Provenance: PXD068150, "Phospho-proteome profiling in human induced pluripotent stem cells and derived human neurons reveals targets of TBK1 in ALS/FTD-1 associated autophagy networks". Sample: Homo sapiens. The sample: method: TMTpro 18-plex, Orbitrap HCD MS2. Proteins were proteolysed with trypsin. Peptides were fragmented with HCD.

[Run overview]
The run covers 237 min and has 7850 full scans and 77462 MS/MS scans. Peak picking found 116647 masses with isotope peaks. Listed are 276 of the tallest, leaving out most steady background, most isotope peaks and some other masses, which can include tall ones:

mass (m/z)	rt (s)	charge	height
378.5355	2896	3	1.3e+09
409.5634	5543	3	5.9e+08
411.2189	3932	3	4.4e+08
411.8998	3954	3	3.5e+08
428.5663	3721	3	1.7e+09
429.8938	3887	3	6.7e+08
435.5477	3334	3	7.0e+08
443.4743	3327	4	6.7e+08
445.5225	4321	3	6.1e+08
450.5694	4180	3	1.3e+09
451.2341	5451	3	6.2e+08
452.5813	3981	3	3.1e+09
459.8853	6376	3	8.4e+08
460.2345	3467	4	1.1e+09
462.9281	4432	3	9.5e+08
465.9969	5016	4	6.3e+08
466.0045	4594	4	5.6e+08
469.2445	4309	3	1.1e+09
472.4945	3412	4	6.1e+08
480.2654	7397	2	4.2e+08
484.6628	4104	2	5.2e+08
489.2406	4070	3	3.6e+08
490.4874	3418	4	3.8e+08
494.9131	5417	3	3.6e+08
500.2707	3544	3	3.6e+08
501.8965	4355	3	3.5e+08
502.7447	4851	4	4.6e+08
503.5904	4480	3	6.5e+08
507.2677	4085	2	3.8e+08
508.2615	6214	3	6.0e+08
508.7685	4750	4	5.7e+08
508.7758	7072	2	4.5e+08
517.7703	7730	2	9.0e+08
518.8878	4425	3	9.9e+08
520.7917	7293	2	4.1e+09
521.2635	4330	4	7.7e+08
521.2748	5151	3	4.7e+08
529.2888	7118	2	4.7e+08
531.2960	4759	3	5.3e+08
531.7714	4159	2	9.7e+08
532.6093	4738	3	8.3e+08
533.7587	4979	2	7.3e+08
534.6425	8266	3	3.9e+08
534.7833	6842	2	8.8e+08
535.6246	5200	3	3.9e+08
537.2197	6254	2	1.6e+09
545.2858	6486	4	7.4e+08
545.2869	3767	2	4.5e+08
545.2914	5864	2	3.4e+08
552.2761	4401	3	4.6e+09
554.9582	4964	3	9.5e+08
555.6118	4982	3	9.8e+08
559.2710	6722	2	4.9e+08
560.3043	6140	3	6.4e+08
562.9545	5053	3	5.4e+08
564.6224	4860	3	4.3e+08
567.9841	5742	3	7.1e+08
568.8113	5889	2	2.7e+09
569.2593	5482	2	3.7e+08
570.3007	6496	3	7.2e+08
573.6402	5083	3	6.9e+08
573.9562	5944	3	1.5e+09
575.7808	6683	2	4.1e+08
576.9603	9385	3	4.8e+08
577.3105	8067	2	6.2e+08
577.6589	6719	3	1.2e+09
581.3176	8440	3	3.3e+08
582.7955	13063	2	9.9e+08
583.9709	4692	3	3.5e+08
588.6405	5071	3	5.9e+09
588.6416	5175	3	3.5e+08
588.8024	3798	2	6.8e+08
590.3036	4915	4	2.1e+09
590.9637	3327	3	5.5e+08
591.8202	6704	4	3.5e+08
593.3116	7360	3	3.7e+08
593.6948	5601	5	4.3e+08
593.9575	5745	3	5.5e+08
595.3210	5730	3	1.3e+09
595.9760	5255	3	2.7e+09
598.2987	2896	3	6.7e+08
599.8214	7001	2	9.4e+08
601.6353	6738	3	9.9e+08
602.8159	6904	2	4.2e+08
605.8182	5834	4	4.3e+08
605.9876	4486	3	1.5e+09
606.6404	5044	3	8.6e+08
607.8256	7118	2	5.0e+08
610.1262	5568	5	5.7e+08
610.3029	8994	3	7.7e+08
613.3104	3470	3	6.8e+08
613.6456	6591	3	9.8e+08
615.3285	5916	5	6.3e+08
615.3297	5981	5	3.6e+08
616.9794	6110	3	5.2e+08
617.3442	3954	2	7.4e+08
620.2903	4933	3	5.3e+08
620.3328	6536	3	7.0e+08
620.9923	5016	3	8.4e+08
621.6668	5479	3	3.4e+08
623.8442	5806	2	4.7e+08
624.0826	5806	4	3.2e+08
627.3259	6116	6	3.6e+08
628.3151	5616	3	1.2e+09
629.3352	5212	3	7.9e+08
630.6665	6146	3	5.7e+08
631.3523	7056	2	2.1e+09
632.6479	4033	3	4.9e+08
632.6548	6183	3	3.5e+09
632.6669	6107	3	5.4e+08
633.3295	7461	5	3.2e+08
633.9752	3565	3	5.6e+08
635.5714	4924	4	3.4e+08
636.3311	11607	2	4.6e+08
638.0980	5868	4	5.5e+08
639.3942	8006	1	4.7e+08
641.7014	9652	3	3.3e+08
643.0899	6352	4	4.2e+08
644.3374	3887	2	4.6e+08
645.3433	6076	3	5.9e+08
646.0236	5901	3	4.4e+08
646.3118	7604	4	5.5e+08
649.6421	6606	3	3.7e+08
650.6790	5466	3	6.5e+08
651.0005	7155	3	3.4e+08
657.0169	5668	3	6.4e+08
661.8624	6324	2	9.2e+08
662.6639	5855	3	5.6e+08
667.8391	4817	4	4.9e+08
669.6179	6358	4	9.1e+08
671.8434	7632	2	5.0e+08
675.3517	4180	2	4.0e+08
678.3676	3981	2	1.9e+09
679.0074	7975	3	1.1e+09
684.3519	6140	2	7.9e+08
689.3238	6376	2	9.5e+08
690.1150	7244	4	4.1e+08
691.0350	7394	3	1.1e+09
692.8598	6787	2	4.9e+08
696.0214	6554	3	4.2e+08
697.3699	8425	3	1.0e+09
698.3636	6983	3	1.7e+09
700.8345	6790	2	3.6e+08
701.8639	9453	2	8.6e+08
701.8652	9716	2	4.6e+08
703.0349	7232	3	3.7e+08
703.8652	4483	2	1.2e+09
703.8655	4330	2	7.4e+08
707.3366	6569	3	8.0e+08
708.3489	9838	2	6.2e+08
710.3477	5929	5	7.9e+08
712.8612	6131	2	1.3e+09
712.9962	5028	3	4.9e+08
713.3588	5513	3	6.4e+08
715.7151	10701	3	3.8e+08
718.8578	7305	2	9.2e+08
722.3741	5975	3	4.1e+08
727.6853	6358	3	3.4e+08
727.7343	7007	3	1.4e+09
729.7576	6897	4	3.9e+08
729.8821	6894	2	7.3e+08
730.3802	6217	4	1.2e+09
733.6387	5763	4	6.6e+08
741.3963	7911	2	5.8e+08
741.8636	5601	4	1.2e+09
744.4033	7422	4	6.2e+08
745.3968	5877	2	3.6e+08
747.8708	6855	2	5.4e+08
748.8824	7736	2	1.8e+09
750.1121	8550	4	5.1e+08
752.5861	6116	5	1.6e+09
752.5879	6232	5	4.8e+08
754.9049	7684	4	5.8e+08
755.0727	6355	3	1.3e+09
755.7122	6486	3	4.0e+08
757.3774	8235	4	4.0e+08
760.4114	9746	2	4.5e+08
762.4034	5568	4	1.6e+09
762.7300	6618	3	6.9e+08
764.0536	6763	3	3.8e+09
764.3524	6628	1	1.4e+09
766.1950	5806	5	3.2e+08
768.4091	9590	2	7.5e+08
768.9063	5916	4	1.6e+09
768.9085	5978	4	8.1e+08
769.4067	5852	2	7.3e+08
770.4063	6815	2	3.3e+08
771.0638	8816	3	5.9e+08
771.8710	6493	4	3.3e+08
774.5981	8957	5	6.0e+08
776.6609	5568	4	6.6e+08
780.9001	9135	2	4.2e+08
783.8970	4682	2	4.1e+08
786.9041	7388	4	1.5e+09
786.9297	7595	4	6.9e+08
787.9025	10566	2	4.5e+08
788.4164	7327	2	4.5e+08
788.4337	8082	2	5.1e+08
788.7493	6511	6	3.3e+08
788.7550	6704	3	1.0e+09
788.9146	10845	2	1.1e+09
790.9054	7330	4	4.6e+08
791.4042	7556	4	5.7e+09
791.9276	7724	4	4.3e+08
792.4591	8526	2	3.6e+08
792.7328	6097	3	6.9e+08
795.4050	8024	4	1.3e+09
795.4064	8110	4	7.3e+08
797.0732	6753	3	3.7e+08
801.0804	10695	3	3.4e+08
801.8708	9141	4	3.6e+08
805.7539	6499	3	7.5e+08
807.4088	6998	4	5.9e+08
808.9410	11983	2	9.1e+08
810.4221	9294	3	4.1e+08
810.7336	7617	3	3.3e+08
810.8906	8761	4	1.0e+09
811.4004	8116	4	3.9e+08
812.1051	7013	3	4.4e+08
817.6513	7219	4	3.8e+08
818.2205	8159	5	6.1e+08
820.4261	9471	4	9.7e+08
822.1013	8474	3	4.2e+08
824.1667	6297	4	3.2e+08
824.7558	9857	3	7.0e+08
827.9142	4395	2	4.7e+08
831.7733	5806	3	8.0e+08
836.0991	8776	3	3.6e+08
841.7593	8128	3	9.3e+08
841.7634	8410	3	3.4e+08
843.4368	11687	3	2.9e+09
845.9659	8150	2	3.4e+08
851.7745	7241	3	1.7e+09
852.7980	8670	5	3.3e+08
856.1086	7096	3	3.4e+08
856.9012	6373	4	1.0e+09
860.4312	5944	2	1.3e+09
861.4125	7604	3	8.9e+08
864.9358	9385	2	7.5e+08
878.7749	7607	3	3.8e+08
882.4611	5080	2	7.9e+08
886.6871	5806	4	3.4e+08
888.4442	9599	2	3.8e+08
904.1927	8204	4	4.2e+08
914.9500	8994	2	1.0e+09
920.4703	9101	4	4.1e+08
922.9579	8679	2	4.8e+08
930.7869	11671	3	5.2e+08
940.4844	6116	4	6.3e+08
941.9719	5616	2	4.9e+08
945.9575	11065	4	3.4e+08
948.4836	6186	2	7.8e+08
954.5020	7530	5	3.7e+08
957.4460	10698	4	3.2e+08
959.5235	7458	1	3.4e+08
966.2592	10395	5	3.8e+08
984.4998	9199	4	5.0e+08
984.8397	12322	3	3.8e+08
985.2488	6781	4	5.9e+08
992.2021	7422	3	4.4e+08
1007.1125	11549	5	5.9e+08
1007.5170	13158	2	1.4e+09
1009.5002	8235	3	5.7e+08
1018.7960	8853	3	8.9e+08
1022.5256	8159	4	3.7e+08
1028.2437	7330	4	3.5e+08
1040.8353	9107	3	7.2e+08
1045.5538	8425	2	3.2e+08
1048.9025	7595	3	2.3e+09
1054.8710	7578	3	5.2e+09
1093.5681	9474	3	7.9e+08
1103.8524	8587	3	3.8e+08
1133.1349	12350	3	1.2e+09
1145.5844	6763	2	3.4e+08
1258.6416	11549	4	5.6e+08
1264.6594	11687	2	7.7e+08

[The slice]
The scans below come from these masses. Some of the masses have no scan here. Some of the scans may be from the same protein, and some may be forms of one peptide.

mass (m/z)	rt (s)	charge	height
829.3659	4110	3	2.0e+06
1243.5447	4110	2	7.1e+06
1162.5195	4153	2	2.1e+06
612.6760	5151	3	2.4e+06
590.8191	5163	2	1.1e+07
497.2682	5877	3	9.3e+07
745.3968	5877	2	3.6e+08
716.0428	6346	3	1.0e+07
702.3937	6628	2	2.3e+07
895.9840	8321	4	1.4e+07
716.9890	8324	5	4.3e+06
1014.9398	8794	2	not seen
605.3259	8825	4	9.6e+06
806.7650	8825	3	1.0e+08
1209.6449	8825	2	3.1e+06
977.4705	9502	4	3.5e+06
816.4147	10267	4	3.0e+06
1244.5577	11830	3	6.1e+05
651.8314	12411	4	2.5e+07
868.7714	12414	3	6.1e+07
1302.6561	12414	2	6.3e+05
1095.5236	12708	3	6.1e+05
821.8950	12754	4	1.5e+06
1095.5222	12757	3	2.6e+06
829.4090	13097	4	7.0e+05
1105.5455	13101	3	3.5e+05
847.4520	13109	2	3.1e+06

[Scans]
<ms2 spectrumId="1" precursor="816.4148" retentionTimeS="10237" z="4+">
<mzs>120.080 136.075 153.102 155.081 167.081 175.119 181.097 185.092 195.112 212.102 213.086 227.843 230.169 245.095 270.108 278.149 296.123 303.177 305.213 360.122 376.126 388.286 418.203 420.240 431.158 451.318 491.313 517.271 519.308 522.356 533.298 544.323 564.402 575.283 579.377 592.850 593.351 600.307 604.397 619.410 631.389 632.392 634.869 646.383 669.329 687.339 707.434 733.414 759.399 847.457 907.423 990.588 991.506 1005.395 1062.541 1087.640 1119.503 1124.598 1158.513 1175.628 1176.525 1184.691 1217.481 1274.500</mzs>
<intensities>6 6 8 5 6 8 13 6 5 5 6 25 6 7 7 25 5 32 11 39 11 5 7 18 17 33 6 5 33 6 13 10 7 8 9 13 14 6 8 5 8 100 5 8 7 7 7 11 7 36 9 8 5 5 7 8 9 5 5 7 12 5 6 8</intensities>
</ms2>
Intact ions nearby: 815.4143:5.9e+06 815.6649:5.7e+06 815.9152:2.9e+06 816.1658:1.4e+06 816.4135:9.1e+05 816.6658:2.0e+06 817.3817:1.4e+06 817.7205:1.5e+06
Candidate: (+304.21)-NNLSNPPT(+79.97)PPSS(+79.97)LPPTPPPSVQQK(+304.21), very low; alternatively (+304.21)-NNLSNPPT(+79.97)PPS(+79.97)SLPPTPPPSVQQK(+304.21), very low; alternatively (+304.21)-NNLSNPPT(+79.97)PPSSLPPT(+79.97)PPPSVQQK(+304.21), very low; alternatively (+304.21)-NNLSNPPTPPS(+79.97)S(+79.97)LPPTPPPSVQQK(+304.21), very low
The peaks do not settle the modification site.
Fragments explained for the first candidate:
305.213 whole tag
376.126 PPT(+79.97) internal
451.318 y1
533.298 b2
544.323 y7^2
579.377 y2
592.850 y8^2
593.351 y8^2 isotope
646.383 b3
707.434 y3
733.414 b4
847.457 b5
990.588 y6
1087.640 y7
1124.598 b8-H3PO4
1184.691 y8

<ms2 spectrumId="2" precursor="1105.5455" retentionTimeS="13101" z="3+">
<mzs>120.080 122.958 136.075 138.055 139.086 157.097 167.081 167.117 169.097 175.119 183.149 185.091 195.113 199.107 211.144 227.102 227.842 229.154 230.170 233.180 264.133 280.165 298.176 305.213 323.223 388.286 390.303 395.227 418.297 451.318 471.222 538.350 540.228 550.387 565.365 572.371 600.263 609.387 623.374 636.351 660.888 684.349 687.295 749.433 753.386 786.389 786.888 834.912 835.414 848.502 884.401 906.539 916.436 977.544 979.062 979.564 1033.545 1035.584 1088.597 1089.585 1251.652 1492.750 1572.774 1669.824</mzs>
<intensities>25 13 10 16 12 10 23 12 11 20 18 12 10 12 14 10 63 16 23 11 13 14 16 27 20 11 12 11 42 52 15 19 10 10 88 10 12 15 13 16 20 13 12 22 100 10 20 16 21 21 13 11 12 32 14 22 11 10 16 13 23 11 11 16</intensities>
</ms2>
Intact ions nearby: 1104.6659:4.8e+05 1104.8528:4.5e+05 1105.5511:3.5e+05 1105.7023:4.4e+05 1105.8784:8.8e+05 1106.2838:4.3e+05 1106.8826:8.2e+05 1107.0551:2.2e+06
Candidate: (+304.21)-LFPPFEESPLSPPPEES(+79.97)PLSPPPEASR, low; alternatively (+304.21)-LFPPFEESPLSPPPEESPLS(+79.97)PPPEASR, very low
The peaks do not settle the modification site.
Fragments explained for the first candidate:
120.080 immonium F
175.119 y1
280.165 SPL-H2O internal
298.176 SPL internal
305.213 whole tag
390.303 a1
395.227 PLSP internal
418.297 b1
471.222 PPFE internal
565.365 b2
600.263 PPFEE internal
687.295 PPFEES internal
753.386 y7
786.389 y15-H3PO4^2
834.912 y16-H3PO4^2
835.414 y16-H3PO4^2 isotope
906.539 b5
1035.584 b6
1251.652 b8

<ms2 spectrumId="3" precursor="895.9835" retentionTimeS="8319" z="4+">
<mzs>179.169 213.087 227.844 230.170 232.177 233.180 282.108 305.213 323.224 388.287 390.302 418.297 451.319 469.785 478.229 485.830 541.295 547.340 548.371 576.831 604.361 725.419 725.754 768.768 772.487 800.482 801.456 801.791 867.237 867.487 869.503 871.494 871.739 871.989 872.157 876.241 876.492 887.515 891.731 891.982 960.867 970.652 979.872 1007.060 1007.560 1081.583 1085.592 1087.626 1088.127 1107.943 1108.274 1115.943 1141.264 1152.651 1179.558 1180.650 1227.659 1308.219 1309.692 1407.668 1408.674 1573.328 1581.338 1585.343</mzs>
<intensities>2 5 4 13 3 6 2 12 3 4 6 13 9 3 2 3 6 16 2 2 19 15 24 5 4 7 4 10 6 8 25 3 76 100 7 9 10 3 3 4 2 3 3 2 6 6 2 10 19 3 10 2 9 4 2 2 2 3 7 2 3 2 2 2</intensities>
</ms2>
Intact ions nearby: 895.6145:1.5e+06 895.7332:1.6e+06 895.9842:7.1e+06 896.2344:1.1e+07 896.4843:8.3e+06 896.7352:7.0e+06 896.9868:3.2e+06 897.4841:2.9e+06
Candidate: (+304.21)-LEGPVS(+79.97)PDVEPGK(+304.21)EETEESK(+304.21)K(+304.21), very high
Peaks accounted for:
305.213 whole tag
390.302 a1
418.297 b1
451.319 y1
485.830 y3^2
547.340 b2
604.361 b3
725.419 y11^3
725.754 y11^3 isotope
772.487 a5
800.482 b5
801.456 y13^3
801.791 y13^3 isotope
869.503 b6-H3PO4
871.494 prec-H3PO4^4
872.157 y15^3
891.731 prec-NH3^4
891.982 prec-NH3^4 isotope
970.652 y3
1081.583 b8-H3PO4
1087.626 y11^2
1088.127 y11^2 isotope
1179.558 b8
1180.650 b9-H3PO4
1309.692 b10-H3PO4
1407.668 b10
1408.674 b10 isotope

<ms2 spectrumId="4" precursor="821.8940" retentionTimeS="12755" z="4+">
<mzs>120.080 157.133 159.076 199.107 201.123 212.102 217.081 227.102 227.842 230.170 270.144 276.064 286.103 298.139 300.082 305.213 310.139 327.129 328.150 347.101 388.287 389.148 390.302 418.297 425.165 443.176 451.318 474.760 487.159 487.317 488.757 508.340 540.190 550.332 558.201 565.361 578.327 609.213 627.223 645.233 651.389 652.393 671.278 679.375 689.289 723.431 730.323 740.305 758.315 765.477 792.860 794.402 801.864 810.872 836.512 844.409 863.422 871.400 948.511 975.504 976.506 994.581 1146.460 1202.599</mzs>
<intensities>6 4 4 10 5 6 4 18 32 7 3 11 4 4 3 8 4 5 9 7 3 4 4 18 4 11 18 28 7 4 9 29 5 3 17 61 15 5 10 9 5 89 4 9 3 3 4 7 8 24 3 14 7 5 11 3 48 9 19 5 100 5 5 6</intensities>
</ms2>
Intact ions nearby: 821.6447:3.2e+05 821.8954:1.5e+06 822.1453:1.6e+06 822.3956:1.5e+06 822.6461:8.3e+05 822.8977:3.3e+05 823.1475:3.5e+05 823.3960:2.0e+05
Candidate: (+304.21)-LC(+57.02)TDS(+79.97)LPETDDSLLC(+57.02)DAGTAISGGK(+304.21), very high
Peaks accounted for:
159.076 GT internal
199.107 PE-CO internal
201.123 SL internal
217.081 TD internal
227.102 PE internal
276.064 C(+57.02)D internal
305.213 whole tag
310.139 PET-H2O internal
328.150 PET internal
347.101 C(+57.02)DA internal
389.148 LC(+57.02)D internal
390.302 a1
418.297 b1
443.176 PETD internal
451.318 y1
508.340 y2
550.332 a2
558.201 PETDD internal
565.361 y3
578.327 b2
645.233 PETDDS internal
652.393 y4
679.375 b3
765.477 y5
794.402 b4
836.512 y6
863.422 b5-H3PO4
976.506 b6-H3PO4
994.581 y8
1202.599 b8-H3PO4

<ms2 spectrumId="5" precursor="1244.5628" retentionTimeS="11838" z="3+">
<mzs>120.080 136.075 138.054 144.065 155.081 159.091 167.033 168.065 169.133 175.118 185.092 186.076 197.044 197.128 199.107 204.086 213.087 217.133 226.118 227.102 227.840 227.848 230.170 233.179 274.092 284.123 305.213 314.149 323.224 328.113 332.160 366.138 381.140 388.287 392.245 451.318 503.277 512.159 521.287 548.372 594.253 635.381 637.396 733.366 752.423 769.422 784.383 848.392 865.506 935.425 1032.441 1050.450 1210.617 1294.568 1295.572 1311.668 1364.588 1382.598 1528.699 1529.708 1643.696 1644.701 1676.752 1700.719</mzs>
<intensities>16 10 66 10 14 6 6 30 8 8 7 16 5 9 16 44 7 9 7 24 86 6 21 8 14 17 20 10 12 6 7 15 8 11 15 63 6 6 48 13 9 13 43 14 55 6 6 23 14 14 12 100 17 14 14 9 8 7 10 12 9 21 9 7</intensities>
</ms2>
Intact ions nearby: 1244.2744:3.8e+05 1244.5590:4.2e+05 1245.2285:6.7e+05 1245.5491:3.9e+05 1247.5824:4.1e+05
Candidate: not identified

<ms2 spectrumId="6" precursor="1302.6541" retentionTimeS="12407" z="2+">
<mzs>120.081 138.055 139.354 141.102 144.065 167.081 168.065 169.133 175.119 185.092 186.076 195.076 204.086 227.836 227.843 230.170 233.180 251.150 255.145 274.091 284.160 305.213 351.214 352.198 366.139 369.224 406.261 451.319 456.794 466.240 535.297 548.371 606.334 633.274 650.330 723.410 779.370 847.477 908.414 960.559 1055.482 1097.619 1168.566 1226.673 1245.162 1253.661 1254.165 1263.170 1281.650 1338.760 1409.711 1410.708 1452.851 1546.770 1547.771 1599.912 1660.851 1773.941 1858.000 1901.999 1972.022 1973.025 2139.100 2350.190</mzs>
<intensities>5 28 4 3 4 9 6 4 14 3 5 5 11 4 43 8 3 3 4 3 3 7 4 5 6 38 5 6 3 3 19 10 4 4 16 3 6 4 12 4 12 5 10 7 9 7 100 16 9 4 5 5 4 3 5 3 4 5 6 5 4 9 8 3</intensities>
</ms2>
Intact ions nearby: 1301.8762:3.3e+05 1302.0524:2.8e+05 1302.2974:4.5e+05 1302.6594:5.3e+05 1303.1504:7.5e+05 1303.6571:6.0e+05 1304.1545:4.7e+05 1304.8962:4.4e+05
Candidate: (+304.21)-TEDEEFLIQHLLQAPS(+79.97)PPR, very high
Peaks accounted for:
120.081 immonium F
175.119 y1
255.145 y2-NH3
305.213 whole tag
351.214 y3-H2O
352.198 y3-NH3
369.224 y3
406.261 b1
606.334 y6-H3PO4
633.274 y5
650.330 b3
779.370 b4
847.477 y8-H3PO4
908.414 b5
960.559 y9-H3PO4
1055.482 b6
1097.619 y10-H3PO4
1168.566 b7
1253.661 prec-H3PO4^2
1281.650 b8
1338.760 y12-H3PO4
1409.711 b9
1410.708 b9 isotope
1546.770 b10
1547.771 b10 isotope
1972.022 b14

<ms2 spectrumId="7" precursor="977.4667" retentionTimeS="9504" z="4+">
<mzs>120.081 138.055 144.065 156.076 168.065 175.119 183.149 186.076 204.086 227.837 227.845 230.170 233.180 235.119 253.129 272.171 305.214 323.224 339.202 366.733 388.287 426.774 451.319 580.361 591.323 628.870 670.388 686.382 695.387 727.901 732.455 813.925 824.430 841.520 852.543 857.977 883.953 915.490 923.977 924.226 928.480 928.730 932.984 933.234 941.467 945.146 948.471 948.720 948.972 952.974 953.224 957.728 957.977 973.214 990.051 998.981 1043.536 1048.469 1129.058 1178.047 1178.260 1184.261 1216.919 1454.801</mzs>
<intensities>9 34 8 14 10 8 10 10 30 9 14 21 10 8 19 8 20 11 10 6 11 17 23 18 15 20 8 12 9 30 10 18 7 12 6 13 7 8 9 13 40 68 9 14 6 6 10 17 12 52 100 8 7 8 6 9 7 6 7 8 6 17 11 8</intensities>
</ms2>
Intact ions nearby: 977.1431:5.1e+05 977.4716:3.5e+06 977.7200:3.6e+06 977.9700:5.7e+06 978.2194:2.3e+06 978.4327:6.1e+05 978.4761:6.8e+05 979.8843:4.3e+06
Candidate: (+304.21)-K(+304.21)DLGSTEDGDGT(+79.97)DDFLT(+79.97)DK(+304.21)EDEK(+304.21), high
Peaks accounted for:
120.081 immonium F
305.214 whole tag
426.774 b2^2
451.319 y1
580.361 y2
628.870 y5^2
670.388 b7^2
686.382 y6^2
695.387 y3
727.901 b8^2
813.925 b10^2
824.430 y4
852.543 b2
857.977 y9-H3PO4^2
883.953 b12-H3PO4^2
915.490 y10-H3PO4^2
941.467 b13-H3PO4^2
952.974 prec-H3PO4^4
953.224 prec-H3PO4^4 isotope
973.214 prec-NH3^4
998.981 b14-H3PO4^2
1129.058 b16-H3PO4^2
1178.047 b16^2
1454.801 b8

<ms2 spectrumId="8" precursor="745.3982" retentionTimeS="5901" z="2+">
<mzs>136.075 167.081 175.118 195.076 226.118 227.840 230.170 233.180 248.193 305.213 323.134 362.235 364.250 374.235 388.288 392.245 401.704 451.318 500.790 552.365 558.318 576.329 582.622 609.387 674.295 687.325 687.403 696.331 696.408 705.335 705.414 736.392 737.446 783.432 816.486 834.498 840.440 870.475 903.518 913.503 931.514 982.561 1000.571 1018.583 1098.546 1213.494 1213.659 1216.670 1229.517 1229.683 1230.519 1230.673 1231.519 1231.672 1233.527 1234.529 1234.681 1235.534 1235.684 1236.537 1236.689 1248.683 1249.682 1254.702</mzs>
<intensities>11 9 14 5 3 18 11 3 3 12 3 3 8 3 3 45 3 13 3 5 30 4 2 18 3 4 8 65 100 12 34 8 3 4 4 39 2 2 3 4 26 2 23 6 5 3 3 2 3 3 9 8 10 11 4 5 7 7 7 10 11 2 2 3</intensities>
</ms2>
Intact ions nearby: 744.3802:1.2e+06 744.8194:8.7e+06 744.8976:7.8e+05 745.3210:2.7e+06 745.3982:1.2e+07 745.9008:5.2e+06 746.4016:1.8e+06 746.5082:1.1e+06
Candidate: (+304.21)-SPS(+79.97)PQGTK(+304.21), very high
Peaks accounted for:
226.118 PQ internal
305.213 whole tag
364.250 a1
392.245 b1
451.318 y1
500.790 y7-H3PO4^2
552.365 y2
558.318 b3-H3PO4
609.387 y3
696.408 prec-H3PO4^2
736.392 prec-H2O^2
737.446 y4
783.432 b5-H3PO4
816.486 y5-H2O
834.498 y5
903.518 y6-H3PO4
1000.571 y7-H3PO4
1098.546 y7

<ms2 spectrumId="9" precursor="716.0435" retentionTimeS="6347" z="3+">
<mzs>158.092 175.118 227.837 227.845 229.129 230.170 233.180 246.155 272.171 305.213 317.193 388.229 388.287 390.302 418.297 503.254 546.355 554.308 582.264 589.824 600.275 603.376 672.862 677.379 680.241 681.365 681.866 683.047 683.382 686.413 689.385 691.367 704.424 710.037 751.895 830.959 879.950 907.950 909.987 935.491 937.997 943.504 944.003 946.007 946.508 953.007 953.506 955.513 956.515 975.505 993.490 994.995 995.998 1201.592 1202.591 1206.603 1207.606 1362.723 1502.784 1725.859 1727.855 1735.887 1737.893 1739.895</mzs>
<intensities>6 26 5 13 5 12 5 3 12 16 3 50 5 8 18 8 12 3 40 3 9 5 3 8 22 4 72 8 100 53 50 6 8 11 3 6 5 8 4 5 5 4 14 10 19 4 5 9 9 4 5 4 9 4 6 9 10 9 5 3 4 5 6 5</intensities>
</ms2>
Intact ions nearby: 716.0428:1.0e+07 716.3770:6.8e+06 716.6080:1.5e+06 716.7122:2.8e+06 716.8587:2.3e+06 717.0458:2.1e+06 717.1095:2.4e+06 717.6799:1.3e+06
Candidate: (+304.21)-LQGT(+79.97)PSNK(+304.21)EDAAAR, high; alternatively (+304.21)-LQGTPS(+79.97)NK(+304.21)EDAAAR, very low
The peaks do not settle the modification site.
Fragments explained for the first candidate:
158.092 y1-NH3
175.118 y1
229.129 y2-NH3
246.155 y2
305.213 whole tag
317.193 y3
388.229 y4
390.302 a1
418.297 b1
503.254 y5
546.355 b2
589.824 y8^2
603.376 b3
672.862 y10-H2O^2
677.379 K(+304.21)ED internal
681.866 y10^2
683.382 prec-H3PO4^3
686.413 b4-H3PO4
710.037 prec-H2O^3
751.895 y12-H3PO4^2
830.959 b10-H3PO4^2
879.950 b10^2
975.505 PSNK(+304.21)ED internal
1362.723 y10
1502.784 y12-H3PO4

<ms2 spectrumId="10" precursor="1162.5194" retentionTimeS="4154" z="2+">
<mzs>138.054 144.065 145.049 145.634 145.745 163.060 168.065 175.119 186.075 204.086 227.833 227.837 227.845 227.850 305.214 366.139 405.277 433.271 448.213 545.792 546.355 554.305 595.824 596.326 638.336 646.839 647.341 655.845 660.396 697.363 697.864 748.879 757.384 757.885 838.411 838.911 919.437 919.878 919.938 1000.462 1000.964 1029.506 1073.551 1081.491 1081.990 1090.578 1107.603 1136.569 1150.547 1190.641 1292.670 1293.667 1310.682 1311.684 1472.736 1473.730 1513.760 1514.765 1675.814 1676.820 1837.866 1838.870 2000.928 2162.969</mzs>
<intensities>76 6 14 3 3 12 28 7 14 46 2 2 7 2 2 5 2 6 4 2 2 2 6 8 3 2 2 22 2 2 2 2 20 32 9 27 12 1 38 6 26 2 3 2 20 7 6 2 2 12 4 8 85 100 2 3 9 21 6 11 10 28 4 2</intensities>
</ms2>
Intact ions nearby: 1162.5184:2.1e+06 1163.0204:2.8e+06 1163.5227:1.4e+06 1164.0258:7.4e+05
Candidate: (+304.21)-QLN(+1216.42)GSER, high
Peaks accounted for:
138.054 HexNAc fragment oxonium
144.065 HexNAc fragment oxonium
168.065 HexNAc-2H2O oxonium
175.119 y1
186.075 HexNAc-H2O oxonium
204.086 HexNAc oxonium
305.214 whole tag
366.139 HexHexNAc oxonium
405.277 a1
433.271 b1
448.213 y4
546.355 b2
554.305 Y0^2
655.845 Y1^2
660.396 b3
757.384 Y2^2
757.885 Y2^2 isotope
838.411 Y3^2
919.437 Y4^2
1000.462 Y5^2
1107.603 Y0
1310.682 Y1
1311.684 Y1 isotope
1513.760 Y2
1675.814 Y3
1676.820 Y3 isotope
1837.866 Y4

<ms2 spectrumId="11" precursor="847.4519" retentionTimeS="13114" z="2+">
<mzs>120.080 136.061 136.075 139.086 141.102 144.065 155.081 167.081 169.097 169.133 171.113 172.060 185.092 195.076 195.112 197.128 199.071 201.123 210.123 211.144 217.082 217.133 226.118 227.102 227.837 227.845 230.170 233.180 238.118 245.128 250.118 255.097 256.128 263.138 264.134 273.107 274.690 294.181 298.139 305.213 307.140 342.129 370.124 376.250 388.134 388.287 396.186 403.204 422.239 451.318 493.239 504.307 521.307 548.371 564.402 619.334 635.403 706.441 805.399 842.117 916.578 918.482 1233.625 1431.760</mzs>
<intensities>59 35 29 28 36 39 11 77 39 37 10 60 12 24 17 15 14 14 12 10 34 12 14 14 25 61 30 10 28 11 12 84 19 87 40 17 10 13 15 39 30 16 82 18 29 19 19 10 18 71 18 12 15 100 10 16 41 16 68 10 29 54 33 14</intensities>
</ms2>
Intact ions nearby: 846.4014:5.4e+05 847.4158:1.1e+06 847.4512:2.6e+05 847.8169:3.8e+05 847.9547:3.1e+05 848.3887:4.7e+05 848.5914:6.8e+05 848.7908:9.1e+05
Candidate: (+304.21)-AQDEGLLSDVVPF, very high
Peaks accounted for:
120.080 immonium F
245.128 y2-H2O
263.138 y2
305.213 whole tag
376.250 b1
504.307 b2
619.334 b3
805.399 b5
918.482 b6
1233.625 b9
1431.760 b11

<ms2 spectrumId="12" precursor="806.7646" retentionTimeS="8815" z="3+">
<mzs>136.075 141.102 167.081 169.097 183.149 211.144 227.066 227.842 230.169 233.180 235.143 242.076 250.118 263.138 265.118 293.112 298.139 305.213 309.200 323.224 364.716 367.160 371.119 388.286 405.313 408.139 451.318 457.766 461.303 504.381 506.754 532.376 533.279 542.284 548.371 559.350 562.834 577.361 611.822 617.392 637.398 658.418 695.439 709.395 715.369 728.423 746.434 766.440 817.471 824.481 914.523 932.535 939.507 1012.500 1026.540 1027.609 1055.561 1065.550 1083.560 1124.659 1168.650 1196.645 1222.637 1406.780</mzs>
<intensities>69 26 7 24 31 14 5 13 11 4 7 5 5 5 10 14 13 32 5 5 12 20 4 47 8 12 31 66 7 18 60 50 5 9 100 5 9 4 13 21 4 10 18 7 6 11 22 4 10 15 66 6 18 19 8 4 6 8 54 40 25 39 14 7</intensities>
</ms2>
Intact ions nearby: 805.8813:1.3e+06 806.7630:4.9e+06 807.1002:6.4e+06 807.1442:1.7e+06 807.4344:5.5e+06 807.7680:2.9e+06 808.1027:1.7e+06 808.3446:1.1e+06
Candidate: (+304.21)-C(+57.02)RLT(+79.97)PLPHEDGPLPK(+304.21), moderate; alternatively (+304.21)-C(+57.02)RLPT(+79.97)LPHEDGPLPK(+304.21), very low
These differ by one swap of neighbours.
Fragments explained for the first candidate:
305.213 whole tag
451.318 y1
457.766 b5-H3PO4^2
506.754 b5^2
548.371 y2
562.834 b7-H3PO4^2
611.822 b7^2
817.471 b4-H3PO4
914.523 b5-H3PO4
1012.500 b5
1027.609 b6-H3PO4
1124.659 b7-H3PO4
1196.645 y8
1222.637 b7
1406.780 y10

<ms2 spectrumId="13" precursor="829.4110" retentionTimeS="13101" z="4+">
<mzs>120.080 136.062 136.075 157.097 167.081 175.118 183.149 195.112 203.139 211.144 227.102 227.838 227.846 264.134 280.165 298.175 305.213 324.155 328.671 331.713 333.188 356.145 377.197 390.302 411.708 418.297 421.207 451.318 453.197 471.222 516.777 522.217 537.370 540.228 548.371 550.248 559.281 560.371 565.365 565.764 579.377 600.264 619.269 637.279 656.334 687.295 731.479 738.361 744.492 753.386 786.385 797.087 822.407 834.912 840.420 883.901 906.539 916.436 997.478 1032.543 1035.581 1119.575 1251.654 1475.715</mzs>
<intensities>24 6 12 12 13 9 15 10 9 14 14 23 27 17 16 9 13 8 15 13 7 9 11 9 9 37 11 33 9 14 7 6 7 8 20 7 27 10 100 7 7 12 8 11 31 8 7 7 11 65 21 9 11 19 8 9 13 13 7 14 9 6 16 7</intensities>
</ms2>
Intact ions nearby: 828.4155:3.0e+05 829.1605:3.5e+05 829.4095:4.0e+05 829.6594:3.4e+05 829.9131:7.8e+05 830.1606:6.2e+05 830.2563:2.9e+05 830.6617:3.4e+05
Candidate: (+304.21)-LFPPFEESPLSPPPEESPLS(+79.97)PPPEASR, very high
Peaks accounted for:
120.080 immonium F
175.118 y1
183.149 PL-CO internal
195.112 PP internal
211.144 PL internal
227.102 PE internal
280.165 SPL-H2O internal
298.175 SPL internal
305.213 whole tag
324.155 PPE internal
328.671 y6^2
333.188 y3
356.145 PEE internal
377.197 y7^2
390.302 a1
411.708 y8-H3PO4^2
418.297 b1
421.207 PPPE internal
453.197 PPEE internal
471.222 PPFE internal
516.777 y10-H3PO4^2
537.370 a2
540.228 PPEES internal
550.248 PPPEE internal
559.281 y5
565.365 b2
565.764 y10^2
600.264 PPFEE internal
637.279 PPPEES internal
656.334 y6
687.295 PPFEES internal
753.386 y7
786.385 y15-H3PO4^2
822.407 y8-H3PO4
834.912 y16-H3PO4^2
883.901 y16^2
906.539 b5
1032.543 y10-H3PO4
1035.581 b6
1119.575 y11-H3PO4
1251.654 b8

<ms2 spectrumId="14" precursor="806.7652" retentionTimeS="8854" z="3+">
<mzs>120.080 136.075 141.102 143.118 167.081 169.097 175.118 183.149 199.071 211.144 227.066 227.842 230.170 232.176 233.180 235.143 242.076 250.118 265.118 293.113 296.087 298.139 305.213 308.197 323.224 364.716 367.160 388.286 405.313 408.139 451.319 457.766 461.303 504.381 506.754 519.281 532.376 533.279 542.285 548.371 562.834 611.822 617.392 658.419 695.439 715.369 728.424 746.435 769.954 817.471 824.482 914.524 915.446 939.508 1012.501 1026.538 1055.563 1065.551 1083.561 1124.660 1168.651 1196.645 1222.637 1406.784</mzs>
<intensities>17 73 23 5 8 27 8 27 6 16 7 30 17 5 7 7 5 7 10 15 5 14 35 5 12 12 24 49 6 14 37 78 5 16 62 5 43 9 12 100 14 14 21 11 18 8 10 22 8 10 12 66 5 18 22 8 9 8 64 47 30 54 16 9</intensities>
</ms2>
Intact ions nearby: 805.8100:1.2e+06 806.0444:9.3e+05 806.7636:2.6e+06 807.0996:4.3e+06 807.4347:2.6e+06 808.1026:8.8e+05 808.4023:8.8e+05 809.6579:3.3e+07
Candidate: (+304.21)-C(+57.02)RLT(+79.97)PLPHEDGPLPK(+304.21), moderate; alternatively (+304.21)-C(+57.02)RLT(+79.97)PPLHEDGPLPK(+304.21), very low
These differ by one swap of neighbours.
Fragments explained for the first candidate:
305.213 whole tag
308.197 PLP internal
451.319 y1
457.766 b5-H3PO4^2
506.754 b5^2
548.371 y2
562.834 b7-H3PO4^2
611.822 b7^2
817.471 b4-H3PO4
914.524 b5-H3PO4
915.446 b4
1012.501 b5
1124.660 b7-H3PO4
1222.637 b7
1406.784 y10

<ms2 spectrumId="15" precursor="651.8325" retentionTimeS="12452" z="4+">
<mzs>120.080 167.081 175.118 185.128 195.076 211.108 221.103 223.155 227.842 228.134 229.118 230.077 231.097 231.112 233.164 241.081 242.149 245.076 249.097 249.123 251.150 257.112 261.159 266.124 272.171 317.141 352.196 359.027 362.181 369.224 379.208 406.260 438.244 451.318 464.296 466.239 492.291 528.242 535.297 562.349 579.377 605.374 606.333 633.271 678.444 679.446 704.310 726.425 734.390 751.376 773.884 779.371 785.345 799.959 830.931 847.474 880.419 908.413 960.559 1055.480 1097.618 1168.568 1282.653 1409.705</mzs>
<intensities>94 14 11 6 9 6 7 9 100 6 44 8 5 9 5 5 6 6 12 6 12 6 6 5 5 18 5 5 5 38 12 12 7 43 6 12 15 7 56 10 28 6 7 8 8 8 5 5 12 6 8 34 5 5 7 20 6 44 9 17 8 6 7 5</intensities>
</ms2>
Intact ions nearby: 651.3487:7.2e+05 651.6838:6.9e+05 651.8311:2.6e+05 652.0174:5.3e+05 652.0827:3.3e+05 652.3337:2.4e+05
The same neutral mass as scan 6, at another charge. Recurring here: scan 6's b4, b5, b6, b7, b9, y1, y3 and y5.
Candidate: (+304.21)-TEDEEFLIQHLLQAPS(+79.97)PPR, very high
Peaks accounted for:
120.080 immonium F
175.118 y1
223.155 HL-CO internal
233.164 FL-CO internal
242.149 IQ internal
245.076 ED internal
251.150 HL internal
261.159 FL internal
266.124 QH internal
272.171 y2
317.141 y5^2
352.196 y3-NH3
369.224 y3
379.208 IQH internal
406.260 b1
438.244 y4-H3PO4
492.291 LIQH internal
606.333 y6-H3PO4
633.271 y5
704.310 y6
726.425 y13-H3PO4^2
734.390 y7-H3PO4
751.376 a4
773.884 b10^2
779.371 b4
799.959 y14-H3PO4^2
847.474 y8-H3PO4
880.419 a5
908.413 b5
960.559 y9-H3PO4
1055.480 b6
1097.618 y10-H3PO4
1168.568 b7
1409.705 b9

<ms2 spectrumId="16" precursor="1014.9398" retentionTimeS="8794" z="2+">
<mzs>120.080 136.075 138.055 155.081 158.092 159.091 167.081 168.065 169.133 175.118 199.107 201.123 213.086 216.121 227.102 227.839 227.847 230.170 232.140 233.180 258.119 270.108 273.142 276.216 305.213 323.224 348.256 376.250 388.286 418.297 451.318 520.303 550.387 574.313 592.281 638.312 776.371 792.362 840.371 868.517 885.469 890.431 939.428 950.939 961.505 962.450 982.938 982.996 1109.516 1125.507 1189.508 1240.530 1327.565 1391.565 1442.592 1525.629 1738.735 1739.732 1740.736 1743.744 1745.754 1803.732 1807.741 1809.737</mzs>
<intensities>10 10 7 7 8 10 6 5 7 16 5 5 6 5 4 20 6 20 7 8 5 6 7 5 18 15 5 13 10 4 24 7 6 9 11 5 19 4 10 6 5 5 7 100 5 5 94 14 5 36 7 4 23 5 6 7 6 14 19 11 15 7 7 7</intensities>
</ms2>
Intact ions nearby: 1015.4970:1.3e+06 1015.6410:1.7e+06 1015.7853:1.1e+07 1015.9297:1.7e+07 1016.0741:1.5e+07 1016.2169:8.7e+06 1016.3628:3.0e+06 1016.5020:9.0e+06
Candidate: (+304.21)-AM(+15.99)DSDWFAENYM(+15.99)GR, high
Peaks accounted for:
120.080 immonium F
136.075 immonium Y
158.092 y1-NH3
159.091 immonium W
175.118 y1
232.140 y2
305.213 whole tag
348.256 a1
376.250 b1
574.313 b3-CH4SO
592.281 y5-CH4SO
638.312 b3
776.371 b5-CH4SO
792.362 y7-CH4SO
840.371 b5
939.428 y8-CH4SO
962.450 b6-CH4SO
982.938 prec-CH4SO^2
1109.516 b7-CH4SO
1125.507 y9-CH4SO
1189.508 y9
1240.530 y10-CH4SO
1327.565 y11-CH4SO
1391.565 y11
1442.592 y12-CH4SO

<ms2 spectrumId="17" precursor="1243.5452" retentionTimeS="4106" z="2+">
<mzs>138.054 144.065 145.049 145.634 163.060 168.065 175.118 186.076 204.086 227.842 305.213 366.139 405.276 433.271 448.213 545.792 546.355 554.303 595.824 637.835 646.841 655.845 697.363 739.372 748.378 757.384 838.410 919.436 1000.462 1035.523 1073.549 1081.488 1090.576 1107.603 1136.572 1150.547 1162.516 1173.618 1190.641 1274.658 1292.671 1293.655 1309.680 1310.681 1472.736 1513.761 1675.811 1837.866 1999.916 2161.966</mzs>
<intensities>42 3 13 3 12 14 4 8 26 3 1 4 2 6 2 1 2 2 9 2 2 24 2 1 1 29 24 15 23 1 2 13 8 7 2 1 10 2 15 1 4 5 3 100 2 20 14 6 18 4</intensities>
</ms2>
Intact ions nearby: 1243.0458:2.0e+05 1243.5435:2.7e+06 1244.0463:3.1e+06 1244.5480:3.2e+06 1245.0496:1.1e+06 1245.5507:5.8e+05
Candidate: (+304.21)-QLN(+1378.48)GSER, high
Peaks accounted for:
138.054 HexNAc fragment oxonium
144.065 HexNAc fragment oxonium
168.065 HexNAc-2H2O oxonium
175.118 y1
186.076 HexNAc-H2O oxonium
204.086 HexNAc oxonium
305.213 whole tag
366.139 HexHexNAc oxonium
405.276 a1
433.271 b1
448.213 y4
546.355 b2
554.303 Y0^2
655.845 Y1^2
757.384 Y2^2
838.410 Y3^2
919.436 Y4^2
1000.462 Y5^2
1107.603 Y0
1310.681 Y1
1513.761 Y2
1675.811 Y3
1837.866 Y4
1999.916 Y5

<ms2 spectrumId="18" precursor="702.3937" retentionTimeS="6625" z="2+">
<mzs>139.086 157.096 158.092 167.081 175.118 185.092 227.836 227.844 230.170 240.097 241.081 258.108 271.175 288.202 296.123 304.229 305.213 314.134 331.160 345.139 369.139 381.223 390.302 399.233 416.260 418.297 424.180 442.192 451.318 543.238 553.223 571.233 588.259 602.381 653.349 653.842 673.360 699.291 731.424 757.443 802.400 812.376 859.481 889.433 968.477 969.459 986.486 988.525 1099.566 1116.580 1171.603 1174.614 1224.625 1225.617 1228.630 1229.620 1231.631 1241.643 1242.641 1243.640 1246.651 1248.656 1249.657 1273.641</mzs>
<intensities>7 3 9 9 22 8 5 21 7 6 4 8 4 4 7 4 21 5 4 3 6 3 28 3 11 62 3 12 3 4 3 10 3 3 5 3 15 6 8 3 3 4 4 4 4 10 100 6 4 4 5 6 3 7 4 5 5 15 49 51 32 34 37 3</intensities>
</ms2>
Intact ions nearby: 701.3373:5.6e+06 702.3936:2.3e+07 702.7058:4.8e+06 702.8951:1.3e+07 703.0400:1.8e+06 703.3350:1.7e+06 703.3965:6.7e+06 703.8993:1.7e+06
Candidate: (+304.21)-IPSEQEQLR, very high
Peaks accounted for:
157.096 PS-CO internal
158.092 y1-NH3
167.081 PS-H2O internal
175.118 y1
185.092 PS internal
240.097 EQ-H2O internal
258.108 EQ internal
271.175 y2-NH3
288.202 y2
296.123 PSE-H2O internal
305.213 whole tag
314.134 PSE internal
345.139 SEQ internal
390.302 a1
399.233 y3-NH3
416.260 y3
418.297 b1
442.192 PSEQ internal
571.233 PSEQE internal
602.381 b3
673.360 y5
699.291 PSEQEQ internal
731.424 b4
802.400 y6
859.481 b5
889.433 y7
968.477 y8-H2O
969.459 y8-NH3
986.486 y8
988.525 b6
1116.580 b7

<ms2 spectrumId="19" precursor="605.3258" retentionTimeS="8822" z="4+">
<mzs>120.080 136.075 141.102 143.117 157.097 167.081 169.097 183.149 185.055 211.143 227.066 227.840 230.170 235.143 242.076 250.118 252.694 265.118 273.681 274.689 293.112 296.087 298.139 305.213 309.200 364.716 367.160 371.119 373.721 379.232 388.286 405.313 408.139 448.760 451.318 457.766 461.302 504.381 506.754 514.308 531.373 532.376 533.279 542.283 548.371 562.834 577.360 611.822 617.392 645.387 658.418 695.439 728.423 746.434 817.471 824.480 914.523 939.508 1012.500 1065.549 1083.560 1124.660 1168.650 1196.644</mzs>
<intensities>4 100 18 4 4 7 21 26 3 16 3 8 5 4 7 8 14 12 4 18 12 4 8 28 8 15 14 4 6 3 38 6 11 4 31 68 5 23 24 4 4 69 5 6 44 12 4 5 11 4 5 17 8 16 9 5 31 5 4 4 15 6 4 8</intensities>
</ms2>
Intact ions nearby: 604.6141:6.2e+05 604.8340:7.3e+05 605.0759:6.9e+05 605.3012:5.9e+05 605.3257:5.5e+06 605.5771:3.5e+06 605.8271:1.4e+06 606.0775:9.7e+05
Candidate: (+304.21)-C(+57.02)RLT(+79.97)PLPHEDGPLPK(+304.21), high
Peaks accounted for:
274.689 y2^2
305.213 whole tag
451.318 y1
457.766 b5-H3PO4^2
506.754 b5^2
514.308 b6-H3PO4^2
548.371 y2
562.834 b7-H3PO4^2
611.822 b7^2
817.471 b4-H3PO4
914.523 b5-H3PO4
1012.500 b5
1124.660 b7-H3PO4
1196.644 y8

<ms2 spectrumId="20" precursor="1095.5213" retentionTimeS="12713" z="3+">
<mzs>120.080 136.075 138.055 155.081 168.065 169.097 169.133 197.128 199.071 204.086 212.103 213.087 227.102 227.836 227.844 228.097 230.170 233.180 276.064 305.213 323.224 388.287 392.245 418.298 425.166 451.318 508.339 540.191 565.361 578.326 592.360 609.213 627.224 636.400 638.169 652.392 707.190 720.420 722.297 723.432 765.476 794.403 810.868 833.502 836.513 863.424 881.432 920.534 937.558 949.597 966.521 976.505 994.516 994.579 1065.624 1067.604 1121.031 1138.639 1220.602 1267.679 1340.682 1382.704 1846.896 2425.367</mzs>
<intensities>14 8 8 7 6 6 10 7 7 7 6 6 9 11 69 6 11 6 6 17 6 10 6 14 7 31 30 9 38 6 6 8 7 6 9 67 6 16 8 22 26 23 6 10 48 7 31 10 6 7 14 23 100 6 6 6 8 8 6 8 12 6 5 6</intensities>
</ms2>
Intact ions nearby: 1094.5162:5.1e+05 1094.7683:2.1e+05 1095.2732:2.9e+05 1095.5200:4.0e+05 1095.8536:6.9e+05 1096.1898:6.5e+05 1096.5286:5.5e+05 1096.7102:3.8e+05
Same neutral mass as scan 4, in a different charge state. A modification may sit on another residue here, which would move the fragments between the two sites. Shared peaks include scan 4's b4, y1, y2, y3, y4, y5, y6 and y8.
Candidate: (+304.21)-LC(+57.02)TDSLPETDDS(+79.97)LLC(+57.02)DAGTAISGGK(+304.21), low; alternatively (+304.21)-LC(+57.02)TDSLPET(+79.97)DDSLLC(+57.02)DAGTAISGGK(+304.21), very low
The peaks do not settle the modification site.
Fragments explained for the first candidate:
227.102 PE internal
276.064 C(+57.02)D internal
305.213 whole tag
418.298 b1
451.318 y1
508.339 y2
565.361 y3
578.326 b2
652.392 y4
765.476 y5
794.403 b4
836.513 y6
863.424 b5-H2O
881.432 b5
920.534 y7-NH3
937.558 y7
966.521 a6
976.505 b6-H2O
994.516 b6
994.579 y8
1065.624 y9
1220.602 b8
1340.682 y11
1846.896 b14-H3PO4

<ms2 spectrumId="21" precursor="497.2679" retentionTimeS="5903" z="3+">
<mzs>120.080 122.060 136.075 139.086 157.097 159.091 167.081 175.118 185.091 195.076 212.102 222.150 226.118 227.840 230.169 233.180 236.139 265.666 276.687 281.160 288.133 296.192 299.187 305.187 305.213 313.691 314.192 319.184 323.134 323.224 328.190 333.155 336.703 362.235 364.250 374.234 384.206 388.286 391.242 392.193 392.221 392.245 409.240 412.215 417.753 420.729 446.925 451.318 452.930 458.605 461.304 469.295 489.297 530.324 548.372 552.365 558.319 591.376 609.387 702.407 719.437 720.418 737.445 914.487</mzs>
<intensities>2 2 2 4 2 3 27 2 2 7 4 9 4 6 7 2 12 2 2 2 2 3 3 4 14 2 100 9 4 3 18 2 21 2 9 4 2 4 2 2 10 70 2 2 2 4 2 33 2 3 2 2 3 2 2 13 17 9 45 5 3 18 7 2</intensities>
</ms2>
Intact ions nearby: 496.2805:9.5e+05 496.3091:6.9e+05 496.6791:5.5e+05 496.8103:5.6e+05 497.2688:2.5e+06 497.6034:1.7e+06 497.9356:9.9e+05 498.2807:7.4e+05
Same neutral mass as scan 8, in a different charge state and at about the same time. Recurring here: that scan's b1, y1, y2, y3 and y4.
Candidate: (+304.21)-SPS(+79.97)PQGTK(+304.21), very high
Peaks accounted for:
226.118 PQ internal
276.687 y2^2
296.192 y3-H2O^2
305.213 whole tag
364.250 a1
392.245 b1
409.240 y5-NH3^2
417.753 y5^2
451.318 y1
461.304 a2
489.297 b2
552.365 y2
558.319 b3-H3PO4
591.376 y3-H2O
609.387 y3
719.437 y4-H2O
720.418 y4-NH3
737.445 y4

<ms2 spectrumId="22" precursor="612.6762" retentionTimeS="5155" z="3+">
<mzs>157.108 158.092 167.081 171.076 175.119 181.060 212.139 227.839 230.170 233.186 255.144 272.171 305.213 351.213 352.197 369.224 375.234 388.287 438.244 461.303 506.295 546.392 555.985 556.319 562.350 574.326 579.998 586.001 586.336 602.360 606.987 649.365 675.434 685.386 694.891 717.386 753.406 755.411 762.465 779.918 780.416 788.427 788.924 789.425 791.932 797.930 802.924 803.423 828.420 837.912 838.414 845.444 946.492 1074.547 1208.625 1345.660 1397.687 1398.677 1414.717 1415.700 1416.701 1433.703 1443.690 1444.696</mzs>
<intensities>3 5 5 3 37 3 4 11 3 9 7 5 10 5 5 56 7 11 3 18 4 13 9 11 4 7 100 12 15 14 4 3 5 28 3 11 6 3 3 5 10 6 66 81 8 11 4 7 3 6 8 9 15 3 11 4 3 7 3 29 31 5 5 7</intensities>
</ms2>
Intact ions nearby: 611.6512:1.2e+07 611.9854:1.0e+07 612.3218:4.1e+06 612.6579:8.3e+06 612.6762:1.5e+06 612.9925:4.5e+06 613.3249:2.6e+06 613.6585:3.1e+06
Candidate: LK(+304.21)ESQTQDNITVR, very high
Peaks accounted for:
157.108 y1-H2O
158.092 y1-NH3
175.119 y1
305.213 whole tag
375.234 y3
546.392 b2
602.360 y5
675.434 b3
717.386 y6
762.465 b4
828.420 y7-NH3
845.444 y7
946.492 y8
1074.547 y9

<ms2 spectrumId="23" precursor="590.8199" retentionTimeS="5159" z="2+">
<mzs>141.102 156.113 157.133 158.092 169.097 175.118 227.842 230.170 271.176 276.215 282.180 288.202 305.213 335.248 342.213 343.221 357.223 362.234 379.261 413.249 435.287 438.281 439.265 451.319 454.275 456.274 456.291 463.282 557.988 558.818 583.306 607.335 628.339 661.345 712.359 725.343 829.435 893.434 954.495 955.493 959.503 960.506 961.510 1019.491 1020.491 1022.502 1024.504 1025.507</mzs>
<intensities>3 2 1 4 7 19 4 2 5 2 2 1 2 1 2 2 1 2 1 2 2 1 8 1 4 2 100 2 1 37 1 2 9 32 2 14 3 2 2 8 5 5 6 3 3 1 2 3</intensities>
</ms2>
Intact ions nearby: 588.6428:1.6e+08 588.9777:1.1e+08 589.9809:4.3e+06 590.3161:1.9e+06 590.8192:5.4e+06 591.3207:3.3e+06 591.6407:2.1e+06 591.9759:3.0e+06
Candidate: (+304.21)-GTM(+15.99)DPALR, very high
Peaks accounted for:
141.102 PA-CO internal
158.092 y1-NH3
169.097 PA internal
175.118 y1
271.176 y2-NH3
282.180 PAL internal
288.202 y2
305.213 whole tag
342.213 y3-NH3
362.234 b1
435.287 a2
438.281 y4-H2O
439.265 y4-NH3
456.291 y4
463.282 b2
558.818 prec-CH4SO^2
661.345 b4-CH4SO
725.343 b4
829.435 b6-CH4SO
893.434 b6

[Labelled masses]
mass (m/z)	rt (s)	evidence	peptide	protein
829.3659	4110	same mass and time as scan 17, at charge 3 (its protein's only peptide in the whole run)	(+304.21)-QLN(+1378.48)GSER	P3H3 (rests on one peptide)
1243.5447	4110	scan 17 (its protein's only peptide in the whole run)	(+304.21)-QLN(+1378.48)GSER	P3H3 (rests on one peptide)
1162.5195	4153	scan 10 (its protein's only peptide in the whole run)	(+304.21)-QLN(+1216.42)GSER	P3H3 (rests on one peptide)
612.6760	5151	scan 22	LK(+304.21)ESQTQDNITVR	UPF1
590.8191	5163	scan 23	(+304.21)-GTM(+15.99)DPALR	IPO7
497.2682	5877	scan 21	(+304.21)-SPS(+79.97)PQGTK(+304.21)	PRR12
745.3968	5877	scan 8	(+304.21)-SPS(+79.97)PQGTK(+304.21)	PRR12
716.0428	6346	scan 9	(+304.21)-LQGT(+79.97)PSNK(+304.21)EDAAAR (site uncertain)	KMT2D
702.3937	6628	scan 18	(+304.21)-IPSEQEQLR	UPF1
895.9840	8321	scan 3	(+304.21)-LEGPVS(+79.97)PDVEPGK(+304.21)EETEESK(+304.21)K(+304.21)	KMT2D
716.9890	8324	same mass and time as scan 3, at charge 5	(+304.21)-LEGPVS(+79.97)PDVEPGK(+304.21)EETEESK(+304.21)K(+304.21)	KMT2D
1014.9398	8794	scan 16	(+304.21)-AM(+15.99)DSDWFAENYM(+15.99)GR	HADHB
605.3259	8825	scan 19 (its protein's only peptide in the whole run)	(+304.21)-C(+57.02)RLT(+79.97)PLPHEDGPLPK(+304.21)	FREM3 (rests on one peptide)
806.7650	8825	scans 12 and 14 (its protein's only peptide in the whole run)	(+304.21)-C(+57.02)RLT(+79.97)PLPHEDGPLPK(+304.21) (uncertain)	FREM3, if the peptide is right (rests on one peptide)
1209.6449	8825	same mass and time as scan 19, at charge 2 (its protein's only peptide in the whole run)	(+304.21)-C(+57.02)RLT(+79.97)PLPHEDGPLPK(+304.21)	FREM3 (rests on one peptide)
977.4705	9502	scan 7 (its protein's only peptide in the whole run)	(+304.21)-K(+304.21)DLGSTEDGDGT(+79.97)DDFLT(+79.97)DK(+304.21)EDEK(+304.21)	SURF2 (rests on one peptide)
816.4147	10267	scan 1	(+304.21)-NNLSNPPT(+79.97)PPSS(+79.97)LPPTPPPSVQQK(+304.21) (site uncertain)	KMT2D
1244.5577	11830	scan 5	not assigned	-
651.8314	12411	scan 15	(+304.21)-TEDEEFLIQHLLQAPS(+79.97)PPR	PRR12
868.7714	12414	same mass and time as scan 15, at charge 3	(+304.21)-TEDEEFLIQHLLQAPS(+79.97)PPR	PRR12
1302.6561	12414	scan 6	(+304.21)-TEDEEFLIQHLLQAPS(+79.97)PPR	PRR12
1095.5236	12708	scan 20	(+304.21)-LC(+57.02)TDSLPETDDS(+79.97)LLC(+57.02)DAGTAISGGK(+304.21) (site uncertain)	KMT2D
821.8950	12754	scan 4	(+304.21)-LC(+57.02)TDS(+79.97)LPETDDSLLC(+57.02)DAGTAISGGK(+304.21)	KMT2D
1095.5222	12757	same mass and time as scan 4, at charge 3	(+304.21)-LC(+57.02)TDS(+79.97)LPETDDSLLC(+57.02)DAGTAISGGK(+304.21)	KMT2D
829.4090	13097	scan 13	(+304.21)-LFPPFEESPLSPPPEESPLS(+79.97)PPPEASR	KMT2D
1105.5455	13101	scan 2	(+304.21)-LFPPFEESPLSPPPEES(+79.97)PLSPPPEASR (site uncertain)	KMT2D
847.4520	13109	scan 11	(+304.21)-AQDEGLLSDVVPF	HADHB

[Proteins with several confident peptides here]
- Scans 1, 2, 3, 4, 9, 13 and 20: 5 peptides of Histone-lysine N-methyltransferase 2D (KMT2D, O14686). These scans cover residues 599-625, 1259-1283, 1666-1686, 4502-4515 and 4614-4637 of its 5537 residues.
- Scans 6, 8, 15 and 21: 2 peptides of Proline-rich protein 12 (PRR12, Q9ULL5). These scans cover residues 636-654 and 915-922 of its 2036 residues.
- Scans 11 and 16: 2 peptides of Trifunctional enzyme subunit beta, mitochondrial (HADHB, P55084). These scans cover residues 255-267 and 392-405 of its 474 residues.
- Scans 18 and 22: 2 peptides of Regulator of nonsense transcripts 1 (UPF1, Q92900). These scans cover residues 245-253 and 320-332 of its 1129 residues.